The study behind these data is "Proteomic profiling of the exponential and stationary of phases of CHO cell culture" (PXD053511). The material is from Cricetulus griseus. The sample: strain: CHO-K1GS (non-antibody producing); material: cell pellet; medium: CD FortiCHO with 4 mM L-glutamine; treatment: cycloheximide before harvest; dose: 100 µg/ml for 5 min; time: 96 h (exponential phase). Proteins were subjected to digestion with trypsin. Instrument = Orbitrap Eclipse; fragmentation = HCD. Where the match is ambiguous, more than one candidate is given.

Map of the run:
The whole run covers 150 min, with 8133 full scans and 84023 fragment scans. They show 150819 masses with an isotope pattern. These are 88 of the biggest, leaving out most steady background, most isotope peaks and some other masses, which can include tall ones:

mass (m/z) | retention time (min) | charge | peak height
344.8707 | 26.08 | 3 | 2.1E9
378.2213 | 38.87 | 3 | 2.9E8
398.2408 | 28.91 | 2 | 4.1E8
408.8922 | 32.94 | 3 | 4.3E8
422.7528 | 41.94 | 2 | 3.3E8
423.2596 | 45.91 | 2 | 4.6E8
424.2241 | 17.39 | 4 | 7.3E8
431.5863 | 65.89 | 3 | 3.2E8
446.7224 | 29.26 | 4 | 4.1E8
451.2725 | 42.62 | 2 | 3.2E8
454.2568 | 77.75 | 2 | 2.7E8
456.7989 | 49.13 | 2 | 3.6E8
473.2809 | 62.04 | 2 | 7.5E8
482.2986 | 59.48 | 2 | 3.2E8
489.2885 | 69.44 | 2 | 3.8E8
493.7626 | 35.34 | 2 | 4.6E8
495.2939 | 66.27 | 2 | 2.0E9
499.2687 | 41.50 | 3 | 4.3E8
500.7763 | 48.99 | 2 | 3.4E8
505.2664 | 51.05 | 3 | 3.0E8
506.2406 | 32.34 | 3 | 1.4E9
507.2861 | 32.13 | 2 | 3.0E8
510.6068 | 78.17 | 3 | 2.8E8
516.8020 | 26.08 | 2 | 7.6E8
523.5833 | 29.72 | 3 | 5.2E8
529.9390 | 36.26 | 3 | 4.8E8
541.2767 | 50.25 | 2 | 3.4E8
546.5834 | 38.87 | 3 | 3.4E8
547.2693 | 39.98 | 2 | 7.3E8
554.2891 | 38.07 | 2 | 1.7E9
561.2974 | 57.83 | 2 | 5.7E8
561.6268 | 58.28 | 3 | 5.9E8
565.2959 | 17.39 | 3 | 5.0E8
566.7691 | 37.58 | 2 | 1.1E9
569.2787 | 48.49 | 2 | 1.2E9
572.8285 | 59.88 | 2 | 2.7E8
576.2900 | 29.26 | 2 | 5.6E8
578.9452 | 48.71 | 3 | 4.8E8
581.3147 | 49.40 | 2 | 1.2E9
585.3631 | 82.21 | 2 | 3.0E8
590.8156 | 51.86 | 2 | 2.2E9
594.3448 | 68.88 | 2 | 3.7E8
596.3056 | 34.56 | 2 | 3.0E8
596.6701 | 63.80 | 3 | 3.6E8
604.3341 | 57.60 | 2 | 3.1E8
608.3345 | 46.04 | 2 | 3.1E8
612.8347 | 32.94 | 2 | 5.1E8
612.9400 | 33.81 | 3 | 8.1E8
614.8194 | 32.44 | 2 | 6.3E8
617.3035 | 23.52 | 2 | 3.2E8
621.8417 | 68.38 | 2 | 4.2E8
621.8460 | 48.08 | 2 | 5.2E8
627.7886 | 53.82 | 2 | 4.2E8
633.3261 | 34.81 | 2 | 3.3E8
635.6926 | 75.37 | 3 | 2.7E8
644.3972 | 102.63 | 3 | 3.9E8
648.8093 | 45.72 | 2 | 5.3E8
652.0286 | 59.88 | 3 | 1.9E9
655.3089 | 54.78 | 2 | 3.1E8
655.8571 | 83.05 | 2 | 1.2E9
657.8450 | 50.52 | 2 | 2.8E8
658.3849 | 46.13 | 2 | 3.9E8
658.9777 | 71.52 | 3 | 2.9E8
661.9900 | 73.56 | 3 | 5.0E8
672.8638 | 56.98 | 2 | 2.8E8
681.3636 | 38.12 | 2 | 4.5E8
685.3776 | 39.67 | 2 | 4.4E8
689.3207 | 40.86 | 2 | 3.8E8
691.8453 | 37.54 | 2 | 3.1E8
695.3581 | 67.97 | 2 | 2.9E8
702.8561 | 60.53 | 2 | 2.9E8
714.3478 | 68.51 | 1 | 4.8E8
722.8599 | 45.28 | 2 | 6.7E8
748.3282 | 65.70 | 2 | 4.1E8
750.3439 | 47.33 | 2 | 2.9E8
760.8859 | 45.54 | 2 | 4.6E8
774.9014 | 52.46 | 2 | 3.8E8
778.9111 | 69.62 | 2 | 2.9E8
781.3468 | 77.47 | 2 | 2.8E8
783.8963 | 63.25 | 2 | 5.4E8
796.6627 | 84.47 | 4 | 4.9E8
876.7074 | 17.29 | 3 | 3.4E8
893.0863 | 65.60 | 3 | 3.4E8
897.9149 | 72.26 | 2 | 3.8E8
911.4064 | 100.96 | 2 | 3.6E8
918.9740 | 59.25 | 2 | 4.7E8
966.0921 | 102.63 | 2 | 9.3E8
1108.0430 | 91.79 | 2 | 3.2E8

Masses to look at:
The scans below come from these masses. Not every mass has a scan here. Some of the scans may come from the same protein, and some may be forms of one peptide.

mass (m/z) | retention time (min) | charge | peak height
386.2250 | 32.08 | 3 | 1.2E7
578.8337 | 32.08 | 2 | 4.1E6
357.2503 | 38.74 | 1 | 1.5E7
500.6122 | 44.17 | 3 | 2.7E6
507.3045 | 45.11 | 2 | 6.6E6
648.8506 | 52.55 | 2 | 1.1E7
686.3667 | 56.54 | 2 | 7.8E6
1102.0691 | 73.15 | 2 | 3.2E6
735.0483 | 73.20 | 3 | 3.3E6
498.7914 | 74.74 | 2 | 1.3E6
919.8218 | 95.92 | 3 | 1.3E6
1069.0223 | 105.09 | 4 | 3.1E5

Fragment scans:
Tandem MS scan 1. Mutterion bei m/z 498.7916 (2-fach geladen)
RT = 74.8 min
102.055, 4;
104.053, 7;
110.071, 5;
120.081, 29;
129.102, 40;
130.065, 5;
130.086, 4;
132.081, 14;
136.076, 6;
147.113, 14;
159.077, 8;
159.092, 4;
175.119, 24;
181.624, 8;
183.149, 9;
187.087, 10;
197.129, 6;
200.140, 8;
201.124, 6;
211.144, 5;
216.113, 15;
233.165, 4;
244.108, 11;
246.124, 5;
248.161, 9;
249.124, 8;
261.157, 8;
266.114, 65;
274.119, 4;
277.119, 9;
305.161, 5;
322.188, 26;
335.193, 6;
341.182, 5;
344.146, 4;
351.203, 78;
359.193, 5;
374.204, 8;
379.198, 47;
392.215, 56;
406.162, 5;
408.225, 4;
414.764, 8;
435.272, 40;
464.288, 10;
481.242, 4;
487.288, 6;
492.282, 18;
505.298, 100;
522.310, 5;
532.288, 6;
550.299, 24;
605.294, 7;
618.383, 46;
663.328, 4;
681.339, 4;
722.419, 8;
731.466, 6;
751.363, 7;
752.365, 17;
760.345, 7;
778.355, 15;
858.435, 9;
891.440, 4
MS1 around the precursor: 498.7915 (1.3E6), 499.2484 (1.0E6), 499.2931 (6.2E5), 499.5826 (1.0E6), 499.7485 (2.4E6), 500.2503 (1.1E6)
Proposed sequence: [Gln->pyro-Glu]-QGPLLIGSTK
Match confidence: 99%
Source protein: Fatty acid synthase (Fasn, G3GXD7)
Ions assigned:
147.113 y1
248.161 y2
335.193 y3
392.215 y4
505.298 y5
618.383 y6
731.466 y7
414.764 y8^2+
266.114 b3
379.198 b4
492.282 b5
129.102 y1-H2O
130.086 y1-NH3
374.204 y4-H2O
487.288 y5-H2O
351.203 a4
464.288 a5
183.149 internal-PL-CO
211.144 internal-PL
359.193 internal-IGST

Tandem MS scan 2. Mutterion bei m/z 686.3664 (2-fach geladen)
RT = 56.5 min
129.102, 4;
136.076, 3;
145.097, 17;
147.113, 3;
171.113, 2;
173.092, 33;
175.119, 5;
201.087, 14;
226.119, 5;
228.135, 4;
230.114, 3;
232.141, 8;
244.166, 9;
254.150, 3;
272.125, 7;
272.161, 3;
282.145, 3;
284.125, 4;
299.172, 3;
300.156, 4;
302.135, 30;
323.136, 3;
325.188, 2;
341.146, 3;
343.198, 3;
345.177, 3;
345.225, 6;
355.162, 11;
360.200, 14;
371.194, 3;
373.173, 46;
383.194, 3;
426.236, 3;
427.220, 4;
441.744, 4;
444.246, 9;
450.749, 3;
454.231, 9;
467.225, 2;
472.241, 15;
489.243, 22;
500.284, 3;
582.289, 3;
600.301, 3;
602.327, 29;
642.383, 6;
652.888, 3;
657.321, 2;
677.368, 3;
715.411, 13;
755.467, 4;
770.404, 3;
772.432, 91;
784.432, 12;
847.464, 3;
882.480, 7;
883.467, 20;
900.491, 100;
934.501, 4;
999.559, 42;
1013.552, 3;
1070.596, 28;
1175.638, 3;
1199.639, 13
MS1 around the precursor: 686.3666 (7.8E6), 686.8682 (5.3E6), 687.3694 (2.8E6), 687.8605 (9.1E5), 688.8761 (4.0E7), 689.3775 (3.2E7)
Proposed sequence: TAEAVQGLLEQGR
Match confidence: 99%
Source protein: Fatty acid synthase (Fasn, G3GXD7)
Ions assigned:
175.119 y1
232.141 y2
360.200 y3
489.243 y4
602.327 y5
715.411 y6
772.432 y7
900.491 y8
450.749 y8^2+
999.559 y9
500.284 y9^2+
1070.596 y10
1199.639 y11
173.092 b2
302.135 b3
373.173 b4
472.241 b5
600.301 b6
657.321 b7
770.404 b8
882.480 y8-H2O
883.467 y8-NH3
441.744 y8-H2O^2+
284.125 b3-H2O
355.162 b4-H2O
454.231 b5-H2O
582.289 b6-H2O
145.097 a2
345.177 a4
444.246 a5
171.113 internal-AV
201.087 internal-AE
228.135 internal-VQ
272.125 internal-AEA
282.145 internal-EAV-H2O
299.172 internal-AVQ
300.156 internal-EAV
371.194 internal-LEQ

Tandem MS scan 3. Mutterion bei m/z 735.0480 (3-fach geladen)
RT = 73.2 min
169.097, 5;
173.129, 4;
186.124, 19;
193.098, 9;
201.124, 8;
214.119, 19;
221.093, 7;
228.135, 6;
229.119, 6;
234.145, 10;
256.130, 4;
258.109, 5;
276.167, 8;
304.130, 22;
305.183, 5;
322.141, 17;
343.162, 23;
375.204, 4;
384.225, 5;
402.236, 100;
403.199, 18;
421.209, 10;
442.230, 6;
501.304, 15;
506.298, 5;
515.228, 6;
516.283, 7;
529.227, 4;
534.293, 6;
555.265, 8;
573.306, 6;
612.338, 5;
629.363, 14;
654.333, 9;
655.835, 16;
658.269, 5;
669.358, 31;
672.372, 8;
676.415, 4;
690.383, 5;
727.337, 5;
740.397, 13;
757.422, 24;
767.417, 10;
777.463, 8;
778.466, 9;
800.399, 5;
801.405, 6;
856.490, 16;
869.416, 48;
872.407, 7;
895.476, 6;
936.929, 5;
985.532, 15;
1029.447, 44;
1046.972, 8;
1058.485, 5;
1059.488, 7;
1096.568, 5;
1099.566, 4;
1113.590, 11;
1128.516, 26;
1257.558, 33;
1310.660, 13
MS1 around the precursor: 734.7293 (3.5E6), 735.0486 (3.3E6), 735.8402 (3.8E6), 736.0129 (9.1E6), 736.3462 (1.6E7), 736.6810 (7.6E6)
Proposed sequence: GYTVLGVEGDVQEVQQVPASK
Match confidence: 99%
Source protein: Fatty acid synthase (Fasn, G3GXD7)
Ions assigned:
234.145 y2
305.183 y3
402.236 y4
501.304 y5
629.363 y6
757.422 y7
856.490 y8
985.532 y9
1113.590 y10
221.093 b2
322.141 b3
421.209 b4
534.293 b5
690.383 b7
384.225 y4-H2O
612.338 y6-NH3
740.397 y7-NH3
1096.568 y10-NH3
1310.660 y12-NH3
655.835 y12-NH3^2+
304.130 b3-H2O
403.199 b4-H2O
516.283 b5-H2O
573.306 b6-H2O
672.372 b7-H2O
193.098 a2
506.298 a5
169.097 internal-PA
173.129 internal-TV-CO
201.124 internal-TV
228.135 internal-VQ
229.119 internal-VE
256.130 internal-PAS
258.109 internal-QE
Further peaks fit a co-eluting peptide: NVEVC[Carbamidomethyl]PFSFDTR/2 at m/z 735.84, with b2 214.119, y2 276.167, b3 343.162, b4 442.230, y7 869.416, y8 1029.447, y9 1128.516, y10 1257.558

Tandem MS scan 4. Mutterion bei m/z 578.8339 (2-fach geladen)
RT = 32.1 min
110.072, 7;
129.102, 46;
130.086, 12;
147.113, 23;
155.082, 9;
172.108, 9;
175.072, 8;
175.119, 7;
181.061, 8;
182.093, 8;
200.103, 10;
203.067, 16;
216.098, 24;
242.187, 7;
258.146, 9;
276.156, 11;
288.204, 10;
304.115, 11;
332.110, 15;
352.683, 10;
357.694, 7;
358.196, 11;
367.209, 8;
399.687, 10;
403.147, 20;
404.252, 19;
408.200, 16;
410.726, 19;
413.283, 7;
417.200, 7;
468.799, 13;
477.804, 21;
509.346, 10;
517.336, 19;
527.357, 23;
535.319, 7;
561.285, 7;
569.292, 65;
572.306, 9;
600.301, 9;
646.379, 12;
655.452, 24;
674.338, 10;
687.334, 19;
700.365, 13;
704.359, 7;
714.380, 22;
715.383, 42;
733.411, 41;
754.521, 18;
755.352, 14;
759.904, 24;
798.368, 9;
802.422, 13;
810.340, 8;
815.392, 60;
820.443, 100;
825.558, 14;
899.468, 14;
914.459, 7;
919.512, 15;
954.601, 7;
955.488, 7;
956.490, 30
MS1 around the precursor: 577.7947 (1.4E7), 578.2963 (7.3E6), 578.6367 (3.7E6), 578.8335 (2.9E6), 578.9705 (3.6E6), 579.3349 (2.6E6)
Proposed sequence: SDEAVKPLGIK
Match confidence: 99%
Source protein: Fatty acid synthase (Fasn, G3GXD7)
Ions assigned:
147.113 y1
527.357 y5
655.452 y6
754.521 y7
825.558 y8
413.283 y8^2+
954.601 y9
477.804 y9^2+
535.319 y10^2+
203.067 b2
332.110 b3
403.147 b4
129.102 y1-H2O
130.086 y1-NH3
242.187 y2-H2O
468.799 y9-H2O^2+
175.072 a2
304.115 a3
Further peaks fit a co-eluting peptide: SQDKLDQVSSEIKEK/3 at m/z 578.64, with b2 216.098, y2 276.156, y3 404.252, y4 517.336, b5 572.306, y5 646.379, b6 687.334, y6 733.411, b7 815.392, y7 820.443, b8 914.459, y8 919.512

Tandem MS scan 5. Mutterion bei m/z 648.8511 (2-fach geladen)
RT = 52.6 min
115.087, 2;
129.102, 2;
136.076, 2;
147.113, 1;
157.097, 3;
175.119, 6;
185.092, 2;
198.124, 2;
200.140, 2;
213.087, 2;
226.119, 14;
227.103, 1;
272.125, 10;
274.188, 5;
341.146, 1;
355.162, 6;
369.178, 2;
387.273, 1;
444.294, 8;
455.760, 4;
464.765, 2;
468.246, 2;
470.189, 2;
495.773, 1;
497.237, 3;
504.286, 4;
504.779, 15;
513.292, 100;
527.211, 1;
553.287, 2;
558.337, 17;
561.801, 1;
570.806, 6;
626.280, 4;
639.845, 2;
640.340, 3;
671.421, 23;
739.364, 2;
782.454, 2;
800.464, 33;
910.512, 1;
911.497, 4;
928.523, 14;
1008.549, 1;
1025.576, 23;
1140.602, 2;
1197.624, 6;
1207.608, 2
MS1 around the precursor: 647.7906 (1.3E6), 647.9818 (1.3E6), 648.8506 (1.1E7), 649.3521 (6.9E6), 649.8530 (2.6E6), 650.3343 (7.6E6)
Proposed sequence: VGDPQELNGIVR
Match confidence: 99%
Source protein: Fatty acid synthase (Fasn, G3GXD7)
Ions assigned:
175.119 y1
274.188 y2
387.273 y3
444.294 y4
558.337 y5
671.421 y6
800.464 y7
928.523 y8
464.765 y8^2+
1025.576 y9
513.292 y9^2+
1140.602 y10
570.806 y10^2+
1197.624 y11
157.097 b2
272.125 b3
369.178 b4
497.237 b5
626.280 b6
739.364 b7
782.454 y7-H2O
910.512 y8-H2O
911.497 y8-NH3
455.760 y8-H2O^2+
1008.549 y9-NH3
504.286 y9-H2O^2+
504.779 y9-NH3^2+
561.801 y10-H2O^2+
129.102 a2
639.845 p-H2O^2+
640.340 p-NH3^2+
185.092 internal-DP-CO
198.124 internal-PQ-CO
213.087 internal-DP
226.119 internal-PQ
341.146 internal-DPQ
355.162 internal-PQE
468.246 internal-PQEL
470.189 internal-DPQE

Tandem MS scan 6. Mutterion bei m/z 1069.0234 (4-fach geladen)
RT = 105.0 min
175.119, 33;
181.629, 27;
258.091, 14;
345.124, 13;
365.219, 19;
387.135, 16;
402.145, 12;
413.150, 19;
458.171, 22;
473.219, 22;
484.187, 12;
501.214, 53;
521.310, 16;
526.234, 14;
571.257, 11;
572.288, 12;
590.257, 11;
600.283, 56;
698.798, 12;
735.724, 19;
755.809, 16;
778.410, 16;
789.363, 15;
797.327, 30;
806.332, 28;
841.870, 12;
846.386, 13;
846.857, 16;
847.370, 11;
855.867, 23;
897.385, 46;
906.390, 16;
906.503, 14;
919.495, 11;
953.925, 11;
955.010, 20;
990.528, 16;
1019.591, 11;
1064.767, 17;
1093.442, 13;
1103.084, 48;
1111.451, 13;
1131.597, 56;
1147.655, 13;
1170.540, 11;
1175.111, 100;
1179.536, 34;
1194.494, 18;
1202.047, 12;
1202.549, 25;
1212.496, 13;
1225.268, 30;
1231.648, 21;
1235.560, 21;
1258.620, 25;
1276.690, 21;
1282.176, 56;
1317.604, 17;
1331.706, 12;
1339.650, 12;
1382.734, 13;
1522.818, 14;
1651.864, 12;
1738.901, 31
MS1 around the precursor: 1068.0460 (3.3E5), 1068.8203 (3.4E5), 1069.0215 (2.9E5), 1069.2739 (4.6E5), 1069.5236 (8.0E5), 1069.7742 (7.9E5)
Proposed sequence: C[Carbamidomethyl]PSGVVPAC[Carbamidomethyl]HNSEDTVTISGPQAAVSEFVEQLKQEGVFAK
Match confidence: 99%
Source protein: Fatty acid synthase (Fasn, G3GXD7)
Ions assigned:
365.219 y3
521.310 y5
778.410 y7
906.503 y8
1019.591 y9
1147.655 y10
1276.690 y11
1522.818 y13
1651.864 y14
1738.901 y15
919.495 y16^2+
955.010 y17^2+
990.528 y18^2+
1103.084 y20^2+
735.724 y20^3+
1131.597 y21^2+
1175.111 y22^2+
1231.648 y23^2+
1282.176 y24^2+
1331.706 y25^2+
1225.268 y34^3+
258.091 b2
345.124 b3
402.145 b4
501.214 b5
600.283 b6
590.257 b11^2+
755.809 b14^2+
806.332 b15^2+
855.867 b16^2+
906.390 b17^2+
797.327 b15-H2O^2+
846.857 b16-H2O^2+
897.385 b17-H2O^2+
953.925 b18-H2O^2+
473.219 a5
572.288 a6
1064.767 p-NH3^4+

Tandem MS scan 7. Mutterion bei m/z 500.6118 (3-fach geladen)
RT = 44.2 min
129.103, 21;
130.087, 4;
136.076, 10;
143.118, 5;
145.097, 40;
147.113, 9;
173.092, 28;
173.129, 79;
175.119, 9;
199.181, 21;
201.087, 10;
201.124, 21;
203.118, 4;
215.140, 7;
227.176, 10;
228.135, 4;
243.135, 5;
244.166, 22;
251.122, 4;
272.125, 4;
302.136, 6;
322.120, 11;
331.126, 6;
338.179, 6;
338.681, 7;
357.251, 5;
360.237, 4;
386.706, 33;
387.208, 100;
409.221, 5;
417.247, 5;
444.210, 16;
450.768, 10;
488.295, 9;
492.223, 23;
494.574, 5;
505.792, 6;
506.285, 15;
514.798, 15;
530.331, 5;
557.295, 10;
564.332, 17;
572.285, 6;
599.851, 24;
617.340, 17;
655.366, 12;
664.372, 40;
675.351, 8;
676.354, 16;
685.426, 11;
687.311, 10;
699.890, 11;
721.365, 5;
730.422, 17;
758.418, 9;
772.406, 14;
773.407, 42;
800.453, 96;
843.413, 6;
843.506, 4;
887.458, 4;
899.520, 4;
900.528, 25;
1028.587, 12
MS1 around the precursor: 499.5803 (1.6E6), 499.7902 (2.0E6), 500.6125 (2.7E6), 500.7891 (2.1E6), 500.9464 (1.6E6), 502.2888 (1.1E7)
Against scan 2, this peptide measures about 128.10 Da heavier. Recurring here: that scan's b2 and b3. Shifted by that mass: that scan's y2 to 360.237 (y3 here), y3 to 488.295 (y4 here), y4 to 617.340 (y5 here), y5 to 730.422 (y6 here), y6 to 843.506 (y7 here).
Proposed sequence: TAEAVQGLLEQGRK
Match confidence: 99%
Source protein: Fatty acid synthase (Fasn, G3GXD7)
Ions assigned:
147.113 y1
360.237 y3
488.295 y4
617.340 y5
730.422 y6
843.506 y7
900.528 y8
450.768 y8^2+
1028.587 y9
514.798 y9^2+
564.332 y10^2+
599.851 y11^2+
664.372 y12^2+
699.890 y13^2+
173.092 b2
302.136 b3
129.103 y1-H2O
130.087 y1-NH3
505.792 y9-H2O^2+
506.285 y9-NH3^2+
655.366 y12-H2O^2+
145.097 a2
272.125 internal-AEA
Further peaks fit a co-eluting peptide: TVDSQLLPK/2 at m/z 500.79, with b2 201.124, y2 244.166, y3 357.251, y6 685.426, y7 800.453, y8 899.520

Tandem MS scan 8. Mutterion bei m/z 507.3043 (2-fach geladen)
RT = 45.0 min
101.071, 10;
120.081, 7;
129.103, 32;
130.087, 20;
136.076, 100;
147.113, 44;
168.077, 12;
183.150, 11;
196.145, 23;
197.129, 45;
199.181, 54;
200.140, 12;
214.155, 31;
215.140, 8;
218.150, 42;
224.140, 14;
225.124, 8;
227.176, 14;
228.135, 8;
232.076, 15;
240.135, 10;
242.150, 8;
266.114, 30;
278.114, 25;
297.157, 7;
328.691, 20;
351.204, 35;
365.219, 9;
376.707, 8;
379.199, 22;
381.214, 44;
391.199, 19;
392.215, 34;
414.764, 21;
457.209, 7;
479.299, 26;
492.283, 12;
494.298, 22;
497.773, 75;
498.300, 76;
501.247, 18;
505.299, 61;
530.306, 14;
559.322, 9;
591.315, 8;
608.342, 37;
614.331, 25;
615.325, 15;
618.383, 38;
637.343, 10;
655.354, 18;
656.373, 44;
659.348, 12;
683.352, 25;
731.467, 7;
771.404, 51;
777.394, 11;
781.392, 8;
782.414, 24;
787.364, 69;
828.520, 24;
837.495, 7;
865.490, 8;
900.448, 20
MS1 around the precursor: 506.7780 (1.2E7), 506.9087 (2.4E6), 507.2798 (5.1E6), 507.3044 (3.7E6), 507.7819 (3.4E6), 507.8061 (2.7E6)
Relative to scan 1, the neutral mass is about 17.03 Da heavier. Recurring here: scan 1's y1, y4, y5, y6, y7 and y8^2+.
Proposed sequence: QGPLLIGSTK
Match confidence: 99%
Source protein: Fatty acid synthase (Fasn, G3GXD7)
Ions assigned:
147.113 y1
392.215 y4
505.299 y5
618.383 y6
731.467 y7
828.520 y8
414.764 y8^2+
129.103 y1-H2O
130.087 y1-NH3
168.077 b2-H2O
266.114 b3-NH3
379.199 b4-NH3
492.283 b5-NH3
101.071 a1
498.300 p-H2O^2+
Further peaks fit a co-eluting peptide: QLYNIYAK/2 at m/z 506.78, with y2 218.150, b2 242.150, y3 381.214, y4 494.298, y5 608.342, y6 771.404

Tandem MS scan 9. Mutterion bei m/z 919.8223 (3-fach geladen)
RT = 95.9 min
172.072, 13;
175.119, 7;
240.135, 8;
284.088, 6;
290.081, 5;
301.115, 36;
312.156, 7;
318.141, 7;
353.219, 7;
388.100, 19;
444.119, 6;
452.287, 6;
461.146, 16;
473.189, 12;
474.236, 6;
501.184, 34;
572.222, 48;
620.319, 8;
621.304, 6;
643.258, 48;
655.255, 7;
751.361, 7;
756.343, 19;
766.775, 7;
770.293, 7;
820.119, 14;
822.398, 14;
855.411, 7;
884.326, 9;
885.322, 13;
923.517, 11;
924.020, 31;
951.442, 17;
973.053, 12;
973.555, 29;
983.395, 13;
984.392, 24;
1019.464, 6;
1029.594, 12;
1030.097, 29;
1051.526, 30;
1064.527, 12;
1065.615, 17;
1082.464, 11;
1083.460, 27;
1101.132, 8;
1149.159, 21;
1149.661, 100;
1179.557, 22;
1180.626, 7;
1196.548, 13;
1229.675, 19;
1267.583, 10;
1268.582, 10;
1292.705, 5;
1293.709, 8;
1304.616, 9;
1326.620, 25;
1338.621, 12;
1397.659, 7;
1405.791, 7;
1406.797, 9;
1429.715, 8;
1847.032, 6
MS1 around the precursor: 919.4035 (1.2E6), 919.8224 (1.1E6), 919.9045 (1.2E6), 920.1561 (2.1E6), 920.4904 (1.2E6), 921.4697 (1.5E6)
Proposed sequence: NGEC[Carbamidomethyl]PAALVGGINVLLKPNTSVQFMK
Match confidence: 90%
Source protein: Fatty acid synthase (Fasn, G3GXD7)
Ions assigned:
1051.526 y9
1292.705 y11
1405.791 y12
923.517 y17^2+
973.053 y18^2+
1029.594 y19^2+
1149.159 y22^2+
172.072 b2
301.115 b3
461.146 b4
284.088 b3-NH3
444.119 b4-NH3
951.442 b10-H2O
240.135 internal-PAA
353.219 internal-PAAL
452.287 internal-PAALV
1030.097 y19^2+ 13C
1293.709 y11 13C
1406.797 y12 13C

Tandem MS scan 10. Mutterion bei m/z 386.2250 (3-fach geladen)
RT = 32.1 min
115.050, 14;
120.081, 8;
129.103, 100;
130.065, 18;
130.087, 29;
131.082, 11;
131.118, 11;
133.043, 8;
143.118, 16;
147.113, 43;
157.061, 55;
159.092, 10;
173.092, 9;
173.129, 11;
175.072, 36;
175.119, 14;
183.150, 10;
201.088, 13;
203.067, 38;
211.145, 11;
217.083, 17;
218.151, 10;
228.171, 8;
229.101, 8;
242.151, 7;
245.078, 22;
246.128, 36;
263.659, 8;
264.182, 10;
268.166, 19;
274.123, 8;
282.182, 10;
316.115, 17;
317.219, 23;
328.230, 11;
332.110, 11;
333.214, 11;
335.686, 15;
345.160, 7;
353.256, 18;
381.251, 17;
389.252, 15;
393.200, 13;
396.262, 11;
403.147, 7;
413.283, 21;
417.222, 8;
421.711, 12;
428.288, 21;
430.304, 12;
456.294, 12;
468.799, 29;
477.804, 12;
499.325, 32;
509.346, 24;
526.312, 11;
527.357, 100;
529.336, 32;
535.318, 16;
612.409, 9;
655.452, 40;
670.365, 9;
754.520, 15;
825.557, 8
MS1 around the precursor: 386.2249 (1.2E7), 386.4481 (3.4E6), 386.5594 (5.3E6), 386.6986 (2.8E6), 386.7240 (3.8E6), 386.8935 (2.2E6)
The same neutral mass as scan 4, in a different charge state and at about the same time. Shared peaks include scan 4's y1, y5, y6, y7, y8, y8^2+, y9^2+ and y10^2+.
Proposed sequence: SDEAVKPLGIK
Match confidence: 99%
Source protein: Fatty acid synthase (Fasn, G3GXD7)
Ions assigned:
147.113 y1
317.219 y3
430.304 y4
527.357 y5
264.182 y5^2+
655.452 y6
328.230 y6^2+
754.520 y7
825.557 y8
413.283 y8^2+
477.804 y9^2+
535.318 y10^2+
203.067 b2
332.110 b3
403.147 b4
129.103 y1-H2O
130.087 y1-NH3
468.799 y9-H2O^2+
526.312 y10-H2O^2+
175.072 a2
268.166 internal-PLG
316.115 internal-DEA
381.251 internal-PLGI
396.262 internal-AVKP
Further peaks fit a co-eluting peptide: C[Carbamidomethyl]LAALPK/2 at m/z 386.72, with b2 274.123, b3 345.160, y4 428.288, y5 499.325, y6 612.409

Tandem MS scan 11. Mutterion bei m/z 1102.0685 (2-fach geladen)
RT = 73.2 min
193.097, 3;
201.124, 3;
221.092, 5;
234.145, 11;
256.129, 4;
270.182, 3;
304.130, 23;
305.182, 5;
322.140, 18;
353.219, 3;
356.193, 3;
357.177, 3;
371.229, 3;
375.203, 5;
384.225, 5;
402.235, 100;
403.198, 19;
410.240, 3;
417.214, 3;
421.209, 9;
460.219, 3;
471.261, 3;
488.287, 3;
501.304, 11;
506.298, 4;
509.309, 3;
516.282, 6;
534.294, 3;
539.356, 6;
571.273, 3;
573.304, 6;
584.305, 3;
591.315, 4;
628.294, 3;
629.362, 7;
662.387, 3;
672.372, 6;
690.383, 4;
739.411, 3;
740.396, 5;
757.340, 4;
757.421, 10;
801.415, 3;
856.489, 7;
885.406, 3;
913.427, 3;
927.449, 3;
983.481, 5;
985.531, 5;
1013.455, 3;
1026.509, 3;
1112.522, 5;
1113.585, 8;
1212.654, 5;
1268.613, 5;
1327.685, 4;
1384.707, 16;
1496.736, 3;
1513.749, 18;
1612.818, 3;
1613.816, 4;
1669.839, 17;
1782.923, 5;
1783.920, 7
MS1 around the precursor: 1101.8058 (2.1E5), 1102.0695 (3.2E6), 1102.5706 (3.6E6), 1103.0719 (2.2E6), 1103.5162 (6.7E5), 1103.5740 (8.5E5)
Same neutral mass as scan 3, in a different charge state and at about the same time. Recurring here: scan 3's y3, y4, y5, y6, y7, y8, y9 and y10.
Proposed sequence: GYTVLGVEGDVQEVQQVPASK
Match confidence: 99%
Source protein: Fatty acid synthase (Fasn, G3GXD7)
Ions assigned:
234.145 y2
305.182 y3
402.235 y4
501.304 y5
629.362 y6
757.421 y7
856.489 y8
985.531 y9
1113.585 y10
1212.654 y11
1327.685 y12
1384.707 y13
1513.749 y14
1612.818 y15
1669.839 y16
1782.923 y17
221.092 b2
322.140 b3
421.209 b4
534.294 b5
591.315 b6
690.383 b7
384.225 y4-H2O
739.411 y7-H2O
740.396 y7-NH3
1496.736 y14-NH3
304.130 b3-H2O
403.198 b4-H2O
516.282 b5-H2O
573.304 b6-H2O
672.372 b7-H2O
801.415 b8-H2O
193.097 a2
506.298 a5
662.387 a7
201.124 internal-TV
256.129 internal-PAS
270.182 internal-VLG
356.193 internal-VQQ
357.177 internal-VQE
371.229 internal-TVLG
1613.816 y15 13C
1783.920 y17 13C

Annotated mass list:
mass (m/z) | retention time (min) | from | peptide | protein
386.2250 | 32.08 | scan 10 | SDEAVKPLGIK | Fasn
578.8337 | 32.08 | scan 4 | SDEAVKPLGIK | Fasn
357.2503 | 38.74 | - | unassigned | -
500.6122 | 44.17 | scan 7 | TAEAVQGLLEQGRK | Fasn
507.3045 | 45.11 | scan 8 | QGPLLIGSTK | Fasn
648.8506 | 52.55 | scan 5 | VGDPQELNGIVR | Fasn
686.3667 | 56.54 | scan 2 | TAEAVQGLLEQGR | Fasn
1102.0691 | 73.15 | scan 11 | GYTVLGVEGDVQEVQQVPASK | Fasn
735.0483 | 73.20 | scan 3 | GYTVLGVEGDVQEVQQVPASK | Fasn
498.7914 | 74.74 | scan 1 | [Gln->pyro-Glu]-QGPLLIGSTK | Fasn
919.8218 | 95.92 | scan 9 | NGEC[Carbamidomethyl]PAALVGGINVLLKPNTSVQFMK | Fasn
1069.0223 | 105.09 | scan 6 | C[Carbamidomethyl]PSGVVPAC[Carbamidomethyl]HNSEDTVTISGPQAAVSEFVEQLKQEGVFAK | Fasn

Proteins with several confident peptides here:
- Scans 1, 2, 3, 4, 5, 6, 7, 8, 9, 10 and 11: 8 peptides of Fatty acid synthase (Fasn, G3GXD7). These scans cover residues 177-202, 299-310, 317-326, 430-443, 469-489, 523-533 and 634-673 of its 2503 residues.